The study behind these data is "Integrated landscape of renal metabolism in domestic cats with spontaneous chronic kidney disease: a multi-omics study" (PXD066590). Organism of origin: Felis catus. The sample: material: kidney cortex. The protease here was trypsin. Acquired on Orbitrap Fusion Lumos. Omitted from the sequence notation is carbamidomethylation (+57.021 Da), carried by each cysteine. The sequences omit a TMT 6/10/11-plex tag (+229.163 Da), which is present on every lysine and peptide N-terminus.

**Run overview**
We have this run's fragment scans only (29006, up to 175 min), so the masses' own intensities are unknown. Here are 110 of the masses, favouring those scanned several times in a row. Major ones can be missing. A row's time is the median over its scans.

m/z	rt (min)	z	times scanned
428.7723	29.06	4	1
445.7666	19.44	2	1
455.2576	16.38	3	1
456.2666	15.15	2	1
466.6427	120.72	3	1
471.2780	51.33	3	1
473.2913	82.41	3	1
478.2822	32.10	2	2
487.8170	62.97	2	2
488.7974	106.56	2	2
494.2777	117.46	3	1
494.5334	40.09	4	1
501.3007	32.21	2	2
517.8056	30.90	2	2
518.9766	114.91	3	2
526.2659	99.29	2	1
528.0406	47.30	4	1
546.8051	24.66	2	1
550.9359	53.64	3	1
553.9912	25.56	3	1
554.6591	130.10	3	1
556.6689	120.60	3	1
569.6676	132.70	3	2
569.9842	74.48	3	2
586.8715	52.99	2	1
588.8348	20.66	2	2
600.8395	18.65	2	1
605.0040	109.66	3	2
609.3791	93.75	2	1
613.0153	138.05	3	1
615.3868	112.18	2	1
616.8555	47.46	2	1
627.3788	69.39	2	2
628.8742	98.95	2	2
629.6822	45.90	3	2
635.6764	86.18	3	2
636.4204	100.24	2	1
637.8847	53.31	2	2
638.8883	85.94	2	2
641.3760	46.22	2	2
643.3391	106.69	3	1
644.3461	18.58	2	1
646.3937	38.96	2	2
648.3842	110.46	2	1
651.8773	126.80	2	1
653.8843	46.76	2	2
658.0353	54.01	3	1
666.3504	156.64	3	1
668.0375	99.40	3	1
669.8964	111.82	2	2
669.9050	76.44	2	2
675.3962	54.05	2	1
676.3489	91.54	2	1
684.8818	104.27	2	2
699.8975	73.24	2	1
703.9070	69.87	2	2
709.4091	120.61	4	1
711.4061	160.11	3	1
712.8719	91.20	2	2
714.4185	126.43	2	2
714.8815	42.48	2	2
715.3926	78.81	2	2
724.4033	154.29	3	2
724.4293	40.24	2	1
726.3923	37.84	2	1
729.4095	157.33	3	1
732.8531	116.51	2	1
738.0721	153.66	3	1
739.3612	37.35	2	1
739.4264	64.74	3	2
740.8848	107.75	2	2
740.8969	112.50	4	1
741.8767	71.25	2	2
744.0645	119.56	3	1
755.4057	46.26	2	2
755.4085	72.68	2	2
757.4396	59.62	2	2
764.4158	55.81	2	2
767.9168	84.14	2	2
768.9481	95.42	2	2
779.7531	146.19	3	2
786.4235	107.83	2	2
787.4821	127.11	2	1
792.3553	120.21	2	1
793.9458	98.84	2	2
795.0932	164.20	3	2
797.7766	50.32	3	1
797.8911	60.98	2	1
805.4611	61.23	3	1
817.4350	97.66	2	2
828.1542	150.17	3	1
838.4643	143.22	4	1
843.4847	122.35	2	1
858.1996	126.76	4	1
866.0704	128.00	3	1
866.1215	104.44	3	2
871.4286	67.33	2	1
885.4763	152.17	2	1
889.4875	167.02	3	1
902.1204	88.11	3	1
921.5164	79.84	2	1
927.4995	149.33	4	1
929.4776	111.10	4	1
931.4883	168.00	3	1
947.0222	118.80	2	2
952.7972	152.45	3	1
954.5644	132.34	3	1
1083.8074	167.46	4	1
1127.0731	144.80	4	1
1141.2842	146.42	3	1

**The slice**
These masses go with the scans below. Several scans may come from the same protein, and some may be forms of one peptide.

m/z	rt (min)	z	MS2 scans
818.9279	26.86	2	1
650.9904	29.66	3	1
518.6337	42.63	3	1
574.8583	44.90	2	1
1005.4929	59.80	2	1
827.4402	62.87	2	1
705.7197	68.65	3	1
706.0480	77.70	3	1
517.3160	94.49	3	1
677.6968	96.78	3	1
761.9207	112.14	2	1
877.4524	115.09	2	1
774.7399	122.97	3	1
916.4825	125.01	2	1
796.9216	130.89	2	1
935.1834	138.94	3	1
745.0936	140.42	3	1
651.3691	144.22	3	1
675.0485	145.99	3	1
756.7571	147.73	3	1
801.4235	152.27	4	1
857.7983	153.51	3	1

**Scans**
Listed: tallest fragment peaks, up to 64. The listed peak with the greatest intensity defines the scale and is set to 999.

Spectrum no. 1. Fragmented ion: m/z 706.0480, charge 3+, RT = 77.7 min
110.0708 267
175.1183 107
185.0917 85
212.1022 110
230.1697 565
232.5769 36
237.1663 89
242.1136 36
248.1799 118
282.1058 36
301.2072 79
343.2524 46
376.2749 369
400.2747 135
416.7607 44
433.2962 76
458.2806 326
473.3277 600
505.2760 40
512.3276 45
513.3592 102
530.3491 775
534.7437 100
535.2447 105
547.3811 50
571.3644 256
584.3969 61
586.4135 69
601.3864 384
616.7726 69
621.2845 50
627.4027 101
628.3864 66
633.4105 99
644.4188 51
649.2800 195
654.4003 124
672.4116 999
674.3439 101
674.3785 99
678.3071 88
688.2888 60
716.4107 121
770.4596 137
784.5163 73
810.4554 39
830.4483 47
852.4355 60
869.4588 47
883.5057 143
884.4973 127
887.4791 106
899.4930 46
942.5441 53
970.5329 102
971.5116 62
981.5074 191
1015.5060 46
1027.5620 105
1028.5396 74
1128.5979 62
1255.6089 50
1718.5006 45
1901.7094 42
Peptide: LDITPNSGTTGNN(deam)AGPK
Chance of being right: 98%
Interpreted peaks:
672.4116 b4
530.3491 y3
473.3277 y2
230.1697 intact tag
601.3864 y4
376.2749 y1
458.2806 b2
571.3644 b3
883.5057 b6
654.4003 b4-H2O
716.4107 y5
212.1022 int(PN)
887.4791 y7
1027.5620 b8
970.5329 b7
674.3439 y12(2+)
237.1663 y2(2+)
1128.5979 b9
942.5441 a7
644.4188 a4
830.4483 y6
343.2524 b1

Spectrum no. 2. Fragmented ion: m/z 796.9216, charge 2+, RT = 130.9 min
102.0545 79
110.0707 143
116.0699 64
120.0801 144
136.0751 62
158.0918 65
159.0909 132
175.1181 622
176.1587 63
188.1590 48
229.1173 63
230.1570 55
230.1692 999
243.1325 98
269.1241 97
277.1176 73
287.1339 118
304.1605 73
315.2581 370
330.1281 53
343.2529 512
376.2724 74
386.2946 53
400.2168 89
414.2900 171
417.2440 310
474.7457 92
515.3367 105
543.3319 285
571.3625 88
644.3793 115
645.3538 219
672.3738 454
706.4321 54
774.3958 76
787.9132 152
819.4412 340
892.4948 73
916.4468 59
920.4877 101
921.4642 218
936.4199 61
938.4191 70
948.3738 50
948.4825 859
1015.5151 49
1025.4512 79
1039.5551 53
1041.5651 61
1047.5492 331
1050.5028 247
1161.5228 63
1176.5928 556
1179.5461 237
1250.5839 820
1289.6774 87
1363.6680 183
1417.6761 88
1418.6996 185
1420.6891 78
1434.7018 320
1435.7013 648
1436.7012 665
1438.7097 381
Peptide: IAEEFEVELER
Chance of being right: 99%
Interpreted peaks:
230.1692 intact tag
948.4825 b6
1250.5839 y10
175.1181 y1
1176.5928 b8
343.2529 b1
672.3738 b4
315.2581 a1
819.4412 b5
1047.5492 b7
417.2440 y3
543.3319 b3
1050.5028 y8
1179.5461 y9
645.3538 y5
921.4642 y7
414.2900 b2
787.9132 precursor-H2O(2+)
120.0801 immonium F
287.1339 y2-NH3
644.3793 a4
515.3367 a3
920.4877 a6
243.1325 int(EL)
400.2168 y3-NH3
1289.6774 b9
102.0545 immonium E
774.3958 y6
304.1605 y2
277.1176 int(EF)
158.0918 y1-NH3
229.1173 int(EV)
386.2946 a2
330.1281 int(AEE)

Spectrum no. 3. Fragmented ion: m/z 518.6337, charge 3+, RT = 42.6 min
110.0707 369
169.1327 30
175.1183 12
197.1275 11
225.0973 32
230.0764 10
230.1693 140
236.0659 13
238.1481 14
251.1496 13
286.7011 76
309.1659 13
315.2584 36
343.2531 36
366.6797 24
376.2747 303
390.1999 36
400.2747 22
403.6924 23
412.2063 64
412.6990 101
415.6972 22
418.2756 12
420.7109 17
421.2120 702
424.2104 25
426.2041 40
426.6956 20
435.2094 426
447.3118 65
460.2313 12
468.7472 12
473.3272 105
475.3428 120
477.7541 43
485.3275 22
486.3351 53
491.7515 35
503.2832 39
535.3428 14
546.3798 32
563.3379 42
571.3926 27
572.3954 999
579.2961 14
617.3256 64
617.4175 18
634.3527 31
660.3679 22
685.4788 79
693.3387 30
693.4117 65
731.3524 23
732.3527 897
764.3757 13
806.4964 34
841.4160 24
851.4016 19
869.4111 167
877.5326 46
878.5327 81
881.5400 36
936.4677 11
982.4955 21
Peptide: CINDHLPVK
Chance of being right: 99%
Interpreted peaks:
572.3954 y3
732.3527 b4
435.2094 b5(2+)
110.0707 immonium H
376.2747 y1
869.4111 b5
230.1693 intact tag
475.3428 y2
685.4788 y4
286.7011 y3(2+)
617.3256 b3
426.2041 b5-H2O(2+)
503.2832 b2
390.1999 b1
491.7515 b6(2+)
169.1327 int(PV-CO)
841.4160 a5
982.4955 b6
426.6956 b5-NH3(2+)
851.4016 b5-H2O
251.1496 int(HL)
197.1275 int(PV)
230.0764 int(ND)

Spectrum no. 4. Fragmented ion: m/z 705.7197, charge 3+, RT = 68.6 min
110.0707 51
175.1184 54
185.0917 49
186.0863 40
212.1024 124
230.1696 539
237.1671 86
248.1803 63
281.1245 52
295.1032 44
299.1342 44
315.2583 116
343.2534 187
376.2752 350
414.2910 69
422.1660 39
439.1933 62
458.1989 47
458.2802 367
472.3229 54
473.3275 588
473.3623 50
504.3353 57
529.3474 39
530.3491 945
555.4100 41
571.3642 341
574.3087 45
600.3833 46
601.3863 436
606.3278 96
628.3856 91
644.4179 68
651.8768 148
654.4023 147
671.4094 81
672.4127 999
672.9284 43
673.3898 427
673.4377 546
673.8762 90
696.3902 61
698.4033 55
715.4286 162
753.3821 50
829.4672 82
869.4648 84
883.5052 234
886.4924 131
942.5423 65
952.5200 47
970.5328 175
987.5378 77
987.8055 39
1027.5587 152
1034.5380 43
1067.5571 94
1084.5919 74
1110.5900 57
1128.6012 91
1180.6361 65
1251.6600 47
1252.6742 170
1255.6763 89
Compared with scan 1, the neutral mass is about 0.98 Da lighter. Shared peaks include that scan's b7, b8, b9, y1, y2, y2(2+), y3 and y4. Shifted by that mass: scan 1's y5 to 715.4286, y6 to 829.4672, y7 to 886.4924.
Peptide: LDITPNSGTTGNNAGPK
Chance of being right: 99%
Interpreted peaks:
672.4127 b4
530.3491 y3
473.3275 y2
230.1696 intact tag
601.3863 y4
458.2802 b2
376.2752 y1
571.3642 b3
883.5052 b6
343.2534 b1
970.5328 b7
715.4286 y5
1027.5587 b8
654.4023 b4-H2O
886.4924 y7
212.1024 int(PN)
315.2583 a1
1128.6012 b9
237.1671 y2(2+)
869.4648 y7-NH3
829.4672 y6
987.5378 y8
644.4179 a4
942.5423 a7
1110.5900 b9-H2O
698.4033 y5-NH3
281.1245 int(PNS-H2O)
952.5200 b7-H2O
299.1342 int(PNS)
186.0863 int(NA)

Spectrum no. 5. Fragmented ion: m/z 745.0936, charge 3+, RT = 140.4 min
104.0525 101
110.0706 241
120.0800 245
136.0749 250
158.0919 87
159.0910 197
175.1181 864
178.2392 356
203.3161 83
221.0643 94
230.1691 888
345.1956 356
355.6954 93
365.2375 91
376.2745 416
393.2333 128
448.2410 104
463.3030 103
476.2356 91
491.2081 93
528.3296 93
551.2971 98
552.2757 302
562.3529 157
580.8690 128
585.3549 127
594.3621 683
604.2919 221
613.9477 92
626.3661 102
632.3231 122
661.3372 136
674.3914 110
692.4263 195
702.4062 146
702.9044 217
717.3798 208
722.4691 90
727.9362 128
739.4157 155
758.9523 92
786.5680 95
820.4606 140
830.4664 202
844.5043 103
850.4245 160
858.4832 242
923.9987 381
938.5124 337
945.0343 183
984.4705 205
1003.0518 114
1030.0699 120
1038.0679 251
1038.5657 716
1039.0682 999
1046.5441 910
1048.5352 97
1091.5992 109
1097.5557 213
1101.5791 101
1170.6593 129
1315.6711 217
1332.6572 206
Peptide: DMAGLLKPVACTMLVR
Chance of being right: 99%
Interpreted peaks:
1046.5441 y9
230.1691 intact tag
175.1181 y1
594.3621 b7(2+)
923.9987 b13(2+)
345.1956 b1
858.4832 b12(2+)
604.2919 b4
702.9044 y10(2+) isotope
717.3798 b5
830.4664 b6
692.4263 b9(2+)
945.0343 y15(2+)
850.4245 y7
739.4157 precursor-NH3(3+)
702.4062 y10(2+)
727.9362 b10(2+)
585.3549 b7-H2O(2+)
1030.0699 b15(2+)
448.2410 a2
104.0525 immonium M
758.9523 y11(2+)
476.2356 b2
158.0919 y1-NH3

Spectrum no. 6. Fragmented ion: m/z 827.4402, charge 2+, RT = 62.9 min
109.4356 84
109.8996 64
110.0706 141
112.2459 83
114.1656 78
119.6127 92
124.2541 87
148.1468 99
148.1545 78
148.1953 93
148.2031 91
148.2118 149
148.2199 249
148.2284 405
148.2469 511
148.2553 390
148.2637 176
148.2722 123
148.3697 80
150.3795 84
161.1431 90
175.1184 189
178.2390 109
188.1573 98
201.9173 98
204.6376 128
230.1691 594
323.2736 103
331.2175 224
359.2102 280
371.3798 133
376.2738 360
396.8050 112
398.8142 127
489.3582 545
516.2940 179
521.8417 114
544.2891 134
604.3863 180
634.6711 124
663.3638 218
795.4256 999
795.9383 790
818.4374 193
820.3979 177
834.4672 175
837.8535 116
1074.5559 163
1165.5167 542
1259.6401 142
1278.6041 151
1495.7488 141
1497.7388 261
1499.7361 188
Peptide: EQGFETEDIK
Chance of being right: 99%
Interpreted peaks:
230.1691 intact tag
489.3582 y2
1165.5167 b8
376.2738 y1
359.2102 b1
331.2175 a1
818.4374 precursor-H2O(2+)
604.3863 y3
516.2940 a3
820.3979 b5
834.4672 y5
1278.6041 b9
544.2891 b3

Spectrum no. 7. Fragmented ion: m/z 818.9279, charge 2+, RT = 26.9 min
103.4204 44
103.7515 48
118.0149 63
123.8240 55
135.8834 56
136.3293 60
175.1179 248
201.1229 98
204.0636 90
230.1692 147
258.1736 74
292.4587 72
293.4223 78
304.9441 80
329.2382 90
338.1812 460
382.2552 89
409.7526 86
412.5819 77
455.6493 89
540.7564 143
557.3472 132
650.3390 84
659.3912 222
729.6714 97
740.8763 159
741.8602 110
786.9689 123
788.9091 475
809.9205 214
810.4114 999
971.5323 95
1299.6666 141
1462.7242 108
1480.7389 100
Peptide: VLDREEQAEYR
Chance of being right: 98%
Interpreted peaks:
810.4114 precursor-NH3(2+)
338.1812 y2
175.1179 y1
809.9205 precursor-H2O(2+)
230.1692 intact tag
540.7564 y8(2+)
1299.6666 b9
557.3472 b3
1462.7242 b10
971.5323 b6
329.2382 b1
650.3390 b9(2+)

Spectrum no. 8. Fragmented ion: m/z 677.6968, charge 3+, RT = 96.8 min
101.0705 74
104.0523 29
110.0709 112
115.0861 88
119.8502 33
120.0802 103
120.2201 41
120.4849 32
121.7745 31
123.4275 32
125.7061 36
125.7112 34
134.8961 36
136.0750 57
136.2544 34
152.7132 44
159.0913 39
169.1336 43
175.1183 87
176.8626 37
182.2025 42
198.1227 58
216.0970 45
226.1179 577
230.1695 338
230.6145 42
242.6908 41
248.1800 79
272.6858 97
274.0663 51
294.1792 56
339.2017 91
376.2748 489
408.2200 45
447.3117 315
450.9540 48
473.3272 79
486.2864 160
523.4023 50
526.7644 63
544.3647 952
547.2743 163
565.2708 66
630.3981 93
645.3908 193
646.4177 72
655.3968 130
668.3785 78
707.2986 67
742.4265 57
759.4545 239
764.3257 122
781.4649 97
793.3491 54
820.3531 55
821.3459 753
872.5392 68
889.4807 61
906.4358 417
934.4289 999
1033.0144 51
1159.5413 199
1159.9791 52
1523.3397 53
Peptide: MADCGGLPQISQPAK
Chance of being right: 99%
Interpreted peaks:
934.4289 b7
544.3647 y3
821.3459 b6
226.1179 int(PQ)
376.2748 y1
906.4358 a7
230.1695 intact tag
447.3117 y2
759.4545 y5
1159.5413 b9
547.2743 b3
655.3968 y4-NH3
764.3257 b5
272.6858 y3(2+)
339.2017 int(LPQ)
101.0705 immonium Q
872.5392 y6
707.2986 b4
198.1227 int(PQ-CO)
742.4265 y5-NH3
793.3491 a6
216.0970 int(SQ)
104.0523 immonium M

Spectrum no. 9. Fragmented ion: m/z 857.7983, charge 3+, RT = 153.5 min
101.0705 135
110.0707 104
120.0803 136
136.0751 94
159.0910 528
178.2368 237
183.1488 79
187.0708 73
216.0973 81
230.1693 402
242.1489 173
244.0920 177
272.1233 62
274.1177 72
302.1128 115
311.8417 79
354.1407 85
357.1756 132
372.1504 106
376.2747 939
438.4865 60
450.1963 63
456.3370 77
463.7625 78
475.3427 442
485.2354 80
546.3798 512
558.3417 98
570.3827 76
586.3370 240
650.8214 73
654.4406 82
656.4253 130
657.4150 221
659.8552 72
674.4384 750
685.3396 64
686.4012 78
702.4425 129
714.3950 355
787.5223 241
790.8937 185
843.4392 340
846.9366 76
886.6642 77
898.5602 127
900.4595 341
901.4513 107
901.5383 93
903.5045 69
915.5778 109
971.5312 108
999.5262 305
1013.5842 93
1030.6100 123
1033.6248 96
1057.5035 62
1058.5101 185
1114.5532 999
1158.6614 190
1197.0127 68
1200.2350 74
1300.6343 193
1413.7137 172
Peptide: GEGLQEGVDWLQDQIQAVK
Chance of being right: 99%
Interpreted peaks:
1114.5532 b9
376.2747 y1
674.4384 y4
159.0910 immonium W
546.3798 y3
475.3427 y2
230.1693 intact tag
714.3950 b5
900.4595 b7
843.4392 b6
999.5262 b8
787.5223 y5
586.3370 b4
657.4150 y4-NH3
1300.6343 b10
1158.6614 y8
244.0920 int(QD)
242.1489 int(LQ)
1413.7137 b11
101.0705 immonium Q
357.1756 int(LQD)
656.4253 y4-H2O
898.5602 y6-NH3
1030.6100 y7
302.1128 int(DW)
915.5778 y6
971.5312 a8
372.1504 int(QDQ)
558.3417 a4
1013.5842 y7-NH3
216.0973 int(QD-CO)
485.2354 int(LQDQ)
686.4012 a5
187.0708 int(EG)
274.1177 int(DW-CO)
272.1233 int(GVD)

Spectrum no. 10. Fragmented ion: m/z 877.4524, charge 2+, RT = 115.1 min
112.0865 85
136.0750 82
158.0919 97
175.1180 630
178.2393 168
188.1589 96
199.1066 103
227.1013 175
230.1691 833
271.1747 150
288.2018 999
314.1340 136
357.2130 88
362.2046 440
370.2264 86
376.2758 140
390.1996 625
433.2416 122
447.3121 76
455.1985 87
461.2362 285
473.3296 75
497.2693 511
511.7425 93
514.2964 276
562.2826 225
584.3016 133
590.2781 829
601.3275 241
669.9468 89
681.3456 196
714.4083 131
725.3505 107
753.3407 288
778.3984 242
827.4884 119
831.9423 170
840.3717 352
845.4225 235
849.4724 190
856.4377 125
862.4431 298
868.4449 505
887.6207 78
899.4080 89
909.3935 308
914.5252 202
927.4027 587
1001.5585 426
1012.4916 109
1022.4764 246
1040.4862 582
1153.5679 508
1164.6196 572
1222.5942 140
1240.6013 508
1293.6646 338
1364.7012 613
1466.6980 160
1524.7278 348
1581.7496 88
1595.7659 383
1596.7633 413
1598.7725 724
Peptide: CAEYSSLLSPELR
Chance of being right: 99%
Interpreted peaks:
288.2018 y2
230.1691 intact tag
590.2781 b3
175.1180 y1
390.1996 b1
1364.7012 y12
927.4027 b6
1040.4862 b7
1164.6196 y10
497.2693 y4-NH3
1240.6013 b9
1153.5679 b8
868.4449 precursor-H2O(2+)
362.2046 a1
1001.5585 y9
840.3717 b5
1293.6646 y11
909.3935 b6-H2O
753.3407 b4
461.2362 b2
514.2964 y4
1022.4764 b7-H2O
601.3275 y5
562.2826 a3
914.5252 y8
227.1013 int(PE)
1466.6980 b11
271.1747 y2-NH3
1222.5942 b9-H2O
314.1340 int(SPE)
584.3016 y5-NH3
714.4083 y6
433.2416 a2
827.4884 y7
1012.4916 a7
725.3505 a4
199.1066 int(PE-CO)
158.0919 y1-NH3
899.4080 a6
112.0865 immonium R-NH3
136.0750 immonium Y

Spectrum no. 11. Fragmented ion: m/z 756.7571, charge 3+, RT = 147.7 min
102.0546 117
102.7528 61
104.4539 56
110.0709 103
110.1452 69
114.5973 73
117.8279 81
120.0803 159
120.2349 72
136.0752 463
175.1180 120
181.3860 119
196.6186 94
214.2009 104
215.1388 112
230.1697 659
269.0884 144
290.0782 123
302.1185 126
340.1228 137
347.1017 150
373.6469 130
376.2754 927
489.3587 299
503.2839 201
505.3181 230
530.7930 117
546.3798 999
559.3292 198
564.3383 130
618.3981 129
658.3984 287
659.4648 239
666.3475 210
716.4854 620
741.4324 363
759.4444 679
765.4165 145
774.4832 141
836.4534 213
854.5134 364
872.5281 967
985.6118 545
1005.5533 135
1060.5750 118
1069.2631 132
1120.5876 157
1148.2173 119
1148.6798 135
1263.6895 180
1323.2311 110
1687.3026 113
Peptide: VETVTLIYDCEGLGLK
Chance of being right: 99%
Interpreted peaks:
546.3798 y3
872.5281 b6
376.2754 y1
759.4444 b5
230.1697 intact tag
716.4854 y5
985.6118 b7
136.0752 immonium Y
854.5134 b6-H2O
741.4324 b5-H2O
489.3587 y2
658.3984 b4
659.4648 y4
503.2839 y7(2+)
559.3292 b3
1120.5876 y8
347.1017 int(CEG)
1005.5533 y7
1148.6798 b8
290.0782 int(CE)
102.0546 immonium E
215.1388 int(TL)

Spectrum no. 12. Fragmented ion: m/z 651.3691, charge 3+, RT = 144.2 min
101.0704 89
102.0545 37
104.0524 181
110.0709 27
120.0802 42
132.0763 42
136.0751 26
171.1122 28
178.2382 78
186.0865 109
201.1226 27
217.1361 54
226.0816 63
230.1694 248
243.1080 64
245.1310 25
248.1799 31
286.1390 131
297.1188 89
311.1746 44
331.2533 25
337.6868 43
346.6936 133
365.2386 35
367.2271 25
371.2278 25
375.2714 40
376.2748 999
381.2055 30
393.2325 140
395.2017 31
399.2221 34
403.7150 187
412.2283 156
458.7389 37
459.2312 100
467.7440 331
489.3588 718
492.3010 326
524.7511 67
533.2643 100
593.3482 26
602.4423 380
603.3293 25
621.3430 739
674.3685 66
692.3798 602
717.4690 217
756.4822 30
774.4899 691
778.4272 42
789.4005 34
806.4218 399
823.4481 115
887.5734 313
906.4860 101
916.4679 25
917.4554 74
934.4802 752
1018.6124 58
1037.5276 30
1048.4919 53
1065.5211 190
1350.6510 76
Peptide: YVEANQMLGDLIK
Chance of being right: 99%
Interpreted peaks:
376.2748 y1
934.4802 b6
621.3430 b3
489.3588 y2
774.4899 y5
692.3798 b4
806.4218 b5
602.4423 y3
492.3010 b2
887.5734 y6
230.1694 intact tag
717.4690 y4
1065.5211 b7
104.0524 immonium M
393.2325 b1
286.1390 int(LGD)
186.0865 int(AN)
906.4860 a6
101.0704 immonium Q
1350.6510 b10
917.4554 b6-NH3
674.3685 b4-H2O
243.1080 int(NQ)
1018.6124 y7
217.1361 int(ML-CO)
1048.4919 b7-NH3
778.4272 a5
102.0545 immonium E
365.2386 a1
399.2221 int(LGDL)
789.4005 b5-NH3
756.4822 y5-H2O
1037.5276 a7
171.1122 int(LG)
593.3482 a3
136.0751 immonium Y
603.3293 b3-H2O
245.1310 int(ML)
916.4679 b6-H2O

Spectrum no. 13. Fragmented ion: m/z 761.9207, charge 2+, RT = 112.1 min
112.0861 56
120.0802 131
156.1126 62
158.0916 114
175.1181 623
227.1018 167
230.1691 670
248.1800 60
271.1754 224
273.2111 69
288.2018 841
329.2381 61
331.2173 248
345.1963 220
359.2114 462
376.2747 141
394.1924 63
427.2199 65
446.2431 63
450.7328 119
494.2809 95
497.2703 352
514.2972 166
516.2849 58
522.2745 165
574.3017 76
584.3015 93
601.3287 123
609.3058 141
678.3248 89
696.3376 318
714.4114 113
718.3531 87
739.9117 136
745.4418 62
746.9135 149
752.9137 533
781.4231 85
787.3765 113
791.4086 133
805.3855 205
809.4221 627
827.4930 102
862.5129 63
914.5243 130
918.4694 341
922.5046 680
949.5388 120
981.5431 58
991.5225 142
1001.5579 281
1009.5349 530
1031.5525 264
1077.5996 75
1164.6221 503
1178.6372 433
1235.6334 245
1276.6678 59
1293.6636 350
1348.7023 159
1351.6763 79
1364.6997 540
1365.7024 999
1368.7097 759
Against scan 10, the neutral mass is about 231.06 Da lighter. The peaks in common include that scan's y2, y4, y5, y6, y7, y8, y9 and y10. Shifted by that mass: that scan's b3 to 359.2114 (b1 here), b4 to 522.2745 (b2 here), b5 to 609.3058 (b3 here), b6 to 696.3376 (b4 here), b7 to 809.4221 (b5 here).
Peptide: EYSSLLSPELR
Chance of being right: 99%
Interpreted peaks:
288.2018 y2
922.5046 b6
230.1691 intact tag
809.4221 b5
175.1181 y1
752.9137 precursor-H2O(2+)
1009.5349 b7
1164.6221 y10
359.2114 b1
497.2703 y4-NH3
696.3376 b4
1001.5579 y9
331.2173 a1
1235.6334 b9
271.1754 y2-NH3
227.1018 int(PE)
514.2972 y4
522.2745 b2
1348.7023 b10
991.5225 b7-H2O
609.3058 b3
791.4086 b5-H2O
914.5243 y8
601.3287 y5
158.0916 y1-NH3
714.4114 y6
827.4930 y7
494.2809 a2
584.3015 y5-NH3
678.3248 b4-H2O
781.4231 a5
574.3017 y10-NH3(2+)
427.2199 int(LSPE)
981.5431 a7
112.0861 immonium R-NH3

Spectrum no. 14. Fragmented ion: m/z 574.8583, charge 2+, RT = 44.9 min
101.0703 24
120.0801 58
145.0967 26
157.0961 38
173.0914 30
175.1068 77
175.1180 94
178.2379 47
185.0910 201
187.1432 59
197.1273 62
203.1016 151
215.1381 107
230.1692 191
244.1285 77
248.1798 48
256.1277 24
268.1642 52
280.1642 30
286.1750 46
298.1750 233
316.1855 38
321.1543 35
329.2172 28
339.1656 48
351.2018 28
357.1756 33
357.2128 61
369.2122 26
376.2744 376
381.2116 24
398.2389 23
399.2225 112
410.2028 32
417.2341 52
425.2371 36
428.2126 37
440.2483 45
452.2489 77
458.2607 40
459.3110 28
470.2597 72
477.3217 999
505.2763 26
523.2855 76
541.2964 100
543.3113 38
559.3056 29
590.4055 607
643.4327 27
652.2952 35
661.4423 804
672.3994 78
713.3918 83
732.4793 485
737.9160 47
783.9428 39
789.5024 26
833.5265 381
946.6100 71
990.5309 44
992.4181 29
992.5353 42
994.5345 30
Peptide: unidentified

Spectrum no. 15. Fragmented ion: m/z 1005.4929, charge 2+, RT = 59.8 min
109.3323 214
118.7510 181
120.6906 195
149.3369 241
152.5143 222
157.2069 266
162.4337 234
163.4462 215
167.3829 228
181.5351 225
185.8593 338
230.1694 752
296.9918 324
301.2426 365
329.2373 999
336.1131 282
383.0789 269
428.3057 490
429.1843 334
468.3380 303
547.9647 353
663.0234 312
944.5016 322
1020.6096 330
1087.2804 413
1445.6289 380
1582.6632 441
Peptide: VVHSYEELEENYNR
Chance of being right: 90%
Interpreted peaks:
329.2373 b1
230.1694 intact tag
428.3057 b2
1582.6632 y12
301.2426 a1
944.5016 b6

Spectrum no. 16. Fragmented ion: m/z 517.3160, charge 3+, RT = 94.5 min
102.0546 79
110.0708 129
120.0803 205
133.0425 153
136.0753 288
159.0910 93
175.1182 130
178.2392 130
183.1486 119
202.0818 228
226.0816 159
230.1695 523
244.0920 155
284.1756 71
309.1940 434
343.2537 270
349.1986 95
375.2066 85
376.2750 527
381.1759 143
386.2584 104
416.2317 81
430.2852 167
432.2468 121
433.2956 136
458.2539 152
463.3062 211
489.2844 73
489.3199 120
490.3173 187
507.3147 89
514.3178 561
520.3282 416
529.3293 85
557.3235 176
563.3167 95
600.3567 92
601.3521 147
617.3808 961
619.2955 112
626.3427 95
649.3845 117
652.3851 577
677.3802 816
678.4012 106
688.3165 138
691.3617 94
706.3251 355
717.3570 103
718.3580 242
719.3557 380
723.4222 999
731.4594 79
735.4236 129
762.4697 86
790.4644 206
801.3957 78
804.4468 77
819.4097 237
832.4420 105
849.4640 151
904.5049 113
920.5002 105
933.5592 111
Peptide: LPPDAPLPGSK
Chance of being right: 99%
Interpreted peaks:
723.4222 b5
617.3808 y4
652.3851 b4
376.2750 y1
230.1695 intact tag
309.1940 y4(2+)
520.3282 y3
343.2537 b1
463.3062 y2
381.1759 int(PPDA)
933.5592 b7
600.3567 y4-NH3

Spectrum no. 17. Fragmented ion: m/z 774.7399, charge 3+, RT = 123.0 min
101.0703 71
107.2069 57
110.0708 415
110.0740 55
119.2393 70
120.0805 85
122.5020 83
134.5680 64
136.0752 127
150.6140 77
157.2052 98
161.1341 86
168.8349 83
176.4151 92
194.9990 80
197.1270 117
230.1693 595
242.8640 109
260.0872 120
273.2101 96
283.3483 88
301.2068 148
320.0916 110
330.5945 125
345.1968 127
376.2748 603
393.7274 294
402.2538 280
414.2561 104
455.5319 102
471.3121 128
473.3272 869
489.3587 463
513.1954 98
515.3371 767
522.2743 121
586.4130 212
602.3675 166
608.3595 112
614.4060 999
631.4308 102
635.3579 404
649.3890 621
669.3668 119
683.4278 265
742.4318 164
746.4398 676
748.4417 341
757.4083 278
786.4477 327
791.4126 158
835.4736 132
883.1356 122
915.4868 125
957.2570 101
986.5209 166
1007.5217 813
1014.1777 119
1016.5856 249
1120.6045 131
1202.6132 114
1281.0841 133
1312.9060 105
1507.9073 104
Peptide: EYLLSGDISEAEHCLK
Chance of being right: 99%
Interpreted peaks:
1007.5217 b7
649.3890 y3
376.2748 y1
230.1693 intact tag
489.3587 y2
110.0708 immonium H
635.3579 b3
748.4417 b4
786.4477 y4
393.7274 y4(2+)
986.5209 y6
835.4736 b5
1120.6045 b8
136.0752 immonium Y
915.4868 y5
522.2743 b2
260.0872 int(SGD)

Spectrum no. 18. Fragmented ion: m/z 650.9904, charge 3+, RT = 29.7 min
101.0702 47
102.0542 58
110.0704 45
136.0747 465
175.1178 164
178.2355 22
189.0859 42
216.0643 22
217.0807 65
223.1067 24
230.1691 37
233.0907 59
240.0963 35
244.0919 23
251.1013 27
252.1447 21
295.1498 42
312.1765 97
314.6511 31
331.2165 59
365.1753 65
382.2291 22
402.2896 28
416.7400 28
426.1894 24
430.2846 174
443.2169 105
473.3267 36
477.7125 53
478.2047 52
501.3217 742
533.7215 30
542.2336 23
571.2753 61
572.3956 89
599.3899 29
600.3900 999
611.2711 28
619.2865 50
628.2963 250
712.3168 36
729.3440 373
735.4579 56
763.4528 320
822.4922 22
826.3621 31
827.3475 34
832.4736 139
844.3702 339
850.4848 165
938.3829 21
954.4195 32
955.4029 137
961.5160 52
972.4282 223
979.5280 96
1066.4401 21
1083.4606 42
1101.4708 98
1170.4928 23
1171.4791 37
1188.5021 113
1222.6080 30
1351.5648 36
Peptide: TVAVYSEQDTGQMHR
Chance of being right: 99%
Interpreted peaks:
600.3900 b4
501.3217 b3
136.0747 immonium Y
729.3440 y6
844.3702 y7
763.4528 b5
628.2963 y5
972.4282 y8
430.2846 b2
850.4848 b6
175.1178 y1
832.4736 b6-H2O
955.4029 y8-NH3
1188.5021 y10
443.2169 y3
1101.4708 y9
312.1765 y2
979.5280 b7
572.3956 a4
365.1753 y6(2+)
217.0807 int(SE)
571.2753 y4
233.0907 int(YS-H2O)
331.2165 b1
102.0542 immonium E
735.4579 a5
477.7125 y8-H2O(2+)
478.2047 y8-NH3(2+)
961.5160 b7-H2O
101.0702 immonium Q
110.0704 immonium H
1083.4606 y9-H2O
189.0859 int(SE-CO)
295.1498 y2-NH3
230.1691 intact tag
1171.4791 y10-NH3
473.3267 a3
712.3168 y6-NH3
1351.5648 y11
827.3475 y7-NH3
954.4195 y8-H2O
826.3621 y7-H2O
314.6511 y5(2+)
1222.6080 b9
402.2896 a2
611.2711 y5-NH3
251.1013 int(YS)
223.1067 int(YS-CO)
426.1894 y3-NH3
1170.4928 y10-H2O
244.0919 int(QD)
542.2336 y9-H2O(2+)
822.4922 a6

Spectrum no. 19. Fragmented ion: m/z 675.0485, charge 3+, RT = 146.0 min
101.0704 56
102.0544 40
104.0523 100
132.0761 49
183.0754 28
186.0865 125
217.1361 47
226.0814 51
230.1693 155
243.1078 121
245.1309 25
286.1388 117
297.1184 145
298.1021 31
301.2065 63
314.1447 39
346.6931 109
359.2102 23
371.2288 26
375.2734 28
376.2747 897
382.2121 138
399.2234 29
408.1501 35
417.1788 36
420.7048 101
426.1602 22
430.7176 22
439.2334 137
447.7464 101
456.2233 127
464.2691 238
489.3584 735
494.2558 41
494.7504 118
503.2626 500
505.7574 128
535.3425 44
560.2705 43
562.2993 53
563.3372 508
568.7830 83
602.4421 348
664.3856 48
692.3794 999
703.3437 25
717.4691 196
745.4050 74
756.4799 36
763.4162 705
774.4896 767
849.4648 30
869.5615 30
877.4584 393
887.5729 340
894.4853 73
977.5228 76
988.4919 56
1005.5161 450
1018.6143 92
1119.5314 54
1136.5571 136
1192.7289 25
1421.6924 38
Relative to scan 12, the neutral mass is about 71.04 Da heavier. The peaks in common include scan 12's y1, y2, y3, y4, y5, y6 and y7. Moved by the same mass: that scan's b1 to 464.2691 (b2 here), b2 to 563.3372 (b3 here), b3 to 692.3794 (b4 here), b4 to 763.4162 (b5 here), b5 to 877.4584 (b6 here).
Peptide: AYVEANQMLGDLIK
Chance of being right: 99%
Interpreted peaks:
692.3794 b4
376.2747 y1
774.4896 y5
489.3584 y2
763.4162 b5
563.3372 b3
1005.5161 b7
877.4584 b6
602.4421 y3
887.5729 y6
464.2691 b2
717.4691 y4
230.1693 intact tag
1136.5571 b8
186.0865 int(AN)
243.1078 int(NQ)
286.1388 int(LGD)
104.0523 immonium M
1018.6143 y7
977.5228 a7
745.4050 b5-H2O
301.2065 b1
101.0704 immonium Q
988.4919 b7-NH3
1119.5314 b8-NH3
664.3856 a4
217.1361 int(ML-CO)
535.3425 a3
102.0544 immonium E
314.1447 int(ANQ)
1421.6924 b11
417.1788 int(MLGD)
756.4799 y5-H2O
849.4648 a6
869.5615 y6-H2O
399.2234 int(LGDL)
245.1309 int(ML)

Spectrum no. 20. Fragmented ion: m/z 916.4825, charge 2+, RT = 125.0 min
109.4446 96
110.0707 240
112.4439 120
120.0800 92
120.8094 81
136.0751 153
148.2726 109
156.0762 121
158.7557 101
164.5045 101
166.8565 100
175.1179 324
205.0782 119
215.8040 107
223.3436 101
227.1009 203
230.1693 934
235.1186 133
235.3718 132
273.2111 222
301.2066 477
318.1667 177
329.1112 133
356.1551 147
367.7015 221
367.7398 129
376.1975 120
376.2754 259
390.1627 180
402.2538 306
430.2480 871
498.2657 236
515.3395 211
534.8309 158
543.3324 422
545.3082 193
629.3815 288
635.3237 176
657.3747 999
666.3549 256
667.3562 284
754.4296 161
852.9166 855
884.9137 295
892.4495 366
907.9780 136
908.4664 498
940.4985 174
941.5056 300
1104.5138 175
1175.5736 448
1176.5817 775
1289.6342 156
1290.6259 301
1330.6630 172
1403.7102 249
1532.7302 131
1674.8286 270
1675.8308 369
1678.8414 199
Peptide: AELNPWPEYINTR
Chance of being right: 99%
Interpreted peaks:
657.3747 b4
230.1693 intact tag
430.2480 b2
301.2066 b1
1175.5736 y9
543.3324 b3
892.4495 y7
175.1179 y1
402.2538 a2
629.3815 a4
666.3549 y5
273.2111 a1
515.3395 a3
390.1627 int(PEY)
940.4985 b6
754.4296 b5
1289.6342 y10
136.0751 immonium Y

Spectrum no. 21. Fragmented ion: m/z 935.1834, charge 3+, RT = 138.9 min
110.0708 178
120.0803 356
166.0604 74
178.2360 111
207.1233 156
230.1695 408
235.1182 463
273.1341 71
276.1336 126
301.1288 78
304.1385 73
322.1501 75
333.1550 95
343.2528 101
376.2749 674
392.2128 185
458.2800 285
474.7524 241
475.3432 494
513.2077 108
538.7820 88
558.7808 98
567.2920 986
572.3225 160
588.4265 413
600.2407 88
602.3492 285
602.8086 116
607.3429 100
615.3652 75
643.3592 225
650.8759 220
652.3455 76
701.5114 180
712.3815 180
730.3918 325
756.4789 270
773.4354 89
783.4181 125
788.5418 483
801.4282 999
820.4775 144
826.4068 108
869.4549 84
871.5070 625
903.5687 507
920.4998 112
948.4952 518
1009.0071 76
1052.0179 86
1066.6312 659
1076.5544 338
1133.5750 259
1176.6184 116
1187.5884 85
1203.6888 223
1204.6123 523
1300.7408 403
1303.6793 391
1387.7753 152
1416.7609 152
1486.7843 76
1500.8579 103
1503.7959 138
Peptide: LDNASAFQGAVISPHYDSLLVK
Chance of being right: 99%
Interpreted peaks:
801.4282 b6
376.2749 y1
1066.6312 y7
1204.6123 b10
948.4952 b7
903.5687 y6
475.3432 y2
788.5418 y5
235.1182 int(PH)
588.4265 y3
230.1695 intact tag
1300.7408 y9
1303.6793 b11
120.0803 immonium F
1076.5544 b8
730.3918 b5
458.2800 b2
602.3492 y8(2+)
1133.5750 b9
643.3592 b4
1203.6888 y8
650.8759 y9(2+)
701.5114 y4
712.3815 b5-H2O
110.0708 immonium H
572.3225 b3
207.1233 int(PH-CO)
1416.7609 b12
1387.7753 y10
1503.7959 b13
276.1336 int(FQ)
783.4181 b6-H2O
1176.6184 a10
920.4998 a7
513.2077 int(PHYD)
1500.8579 y11
343.2528 b1
333.1550 int(FQG)
773.4354 a6
600.2407 int(PHYDS)
1052.0179 b18(2+)
1187.5884 b10-NH3
869.4549 b15(2+)
301.1288 int(HY)
322.1501 int(SPH)
615.3652 a4
304.1385 int(SPH-H2O)
273.1341 int(HY-CO)

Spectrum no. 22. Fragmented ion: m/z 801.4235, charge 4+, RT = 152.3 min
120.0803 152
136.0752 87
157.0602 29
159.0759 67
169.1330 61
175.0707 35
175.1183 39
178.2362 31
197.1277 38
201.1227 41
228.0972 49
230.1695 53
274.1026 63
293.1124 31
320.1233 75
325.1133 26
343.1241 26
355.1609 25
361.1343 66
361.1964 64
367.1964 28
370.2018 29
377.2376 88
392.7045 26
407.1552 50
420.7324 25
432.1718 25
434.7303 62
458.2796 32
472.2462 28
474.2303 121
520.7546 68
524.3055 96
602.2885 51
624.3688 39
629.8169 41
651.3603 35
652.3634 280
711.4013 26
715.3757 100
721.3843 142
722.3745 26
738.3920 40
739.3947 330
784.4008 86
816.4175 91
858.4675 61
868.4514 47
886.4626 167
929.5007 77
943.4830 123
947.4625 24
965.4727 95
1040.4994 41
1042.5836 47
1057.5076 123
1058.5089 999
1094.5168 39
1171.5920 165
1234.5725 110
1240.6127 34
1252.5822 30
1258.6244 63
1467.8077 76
Peptide: LDQESYEASVPVSTPAGSLLLTIQPSDR
Chance of being right: 90%
Interpreted peaks:
474.2303 y4
1234.5725 b9-H2O
715.3757 b4
965.4727 b6
816.4175 y7
136.0752 immonium Y
784.4008 b5-H2O
929.5007 y8
1467.8077 y14
230.1695 intact tag
602.2885 y5
1042.5836 y9
1094.5168 b7
175.1183 y1
458.2796 b2
1252.5822 b9
947.4625 b6-H2O

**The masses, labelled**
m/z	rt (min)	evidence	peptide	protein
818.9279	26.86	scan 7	VLDREEQAEYR	CDH16
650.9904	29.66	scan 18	TVAVYSEQDTGQMHR	pyruvate carboxylase (A0ABI8ASF2)
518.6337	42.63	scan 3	CINDHLPVK	BST1
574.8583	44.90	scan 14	unlabelled	-
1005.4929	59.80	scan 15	VVHSYEELEENYNR	pyruvate carboxylase (A0ABI8ASF2)
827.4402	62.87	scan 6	EQGFETEDIK	ADK
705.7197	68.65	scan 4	LDITPNSGTTGNNAGPK	NDRG1
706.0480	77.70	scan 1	LDITPNSGTTGNN(deam)AGPK	NDRG1
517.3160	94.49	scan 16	LPPDAPLPGSK	TBC1D10A
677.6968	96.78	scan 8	MADCGGLPQISQPAK	NDRG1
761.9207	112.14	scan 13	EYSSLLSPELR	BST1
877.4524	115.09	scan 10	CAEYSSLLSPELR	BST1
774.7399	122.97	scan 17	EYLLSGDISEAEHCLK	PDCD4
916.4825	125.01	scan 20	AELNPWPEYINTR	TARS1
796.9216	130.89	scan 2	IAEEFEVELER	pyruvate carboxylase (A0ABI8ASF2)
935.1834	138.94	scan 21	LDNASAFQGAVISPHYDSLLVK	pyruvate carboxylase (A0ABI8ASF2)
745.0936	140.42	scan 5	DMAGLLKPVACTMLVR	pyruvate carboxylase (A0ABI8ASF2)
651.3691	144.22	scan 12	YVEANQMLGDLIK	pyruvate carboxylase (A0ABI8ASF2)
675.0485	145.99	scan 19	AYVEANQMLGDLIK	pyruvate carboxylase (A0ABI8ASF2)
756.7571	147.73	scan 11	VETVTLIYDCEGLGLK	SEC14L2
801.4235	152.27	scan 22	LDQESYEASVPVSTPAGSLLLTIQPSDR	CDH16
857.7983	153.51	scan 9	GEGLQEGVDWLQDQIQAVK	a variant or close relative of ARL6

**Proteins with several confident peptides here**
- Scans 1, 4 and 8: 2 peptides of N-myc downstream-regulated gene 1 protein (NDRG1, A0ABI7WCY6). These scans cover residues 335-349 and 411-427 of its 433 residues.
- Scans 2, 5, 12, 15, 18, 19 and 21: 7 peptides of pyruvate carboxylase (PC, A0ABI8ASF2). These scans cover residues 128-142, 271-284, 472-493, 807-822, 958-971 and 1109-1119 of its 1243 residues.
- Scans 3, 10 and 13: 3 peptides of ADP-ribosyl cyclase/cyclic ADP-ribose hydrolase (BST1, A0ABI7YJ19). These scans cover residues 46-58 and 254-262 of its 313 residues.
- Scans 7 and 22: 2 peptides of Cadherin domain-containing protein (CDH16, A0ABI7W4K3). These scans cover residues 83-93 and 564-591 of its 829 residues.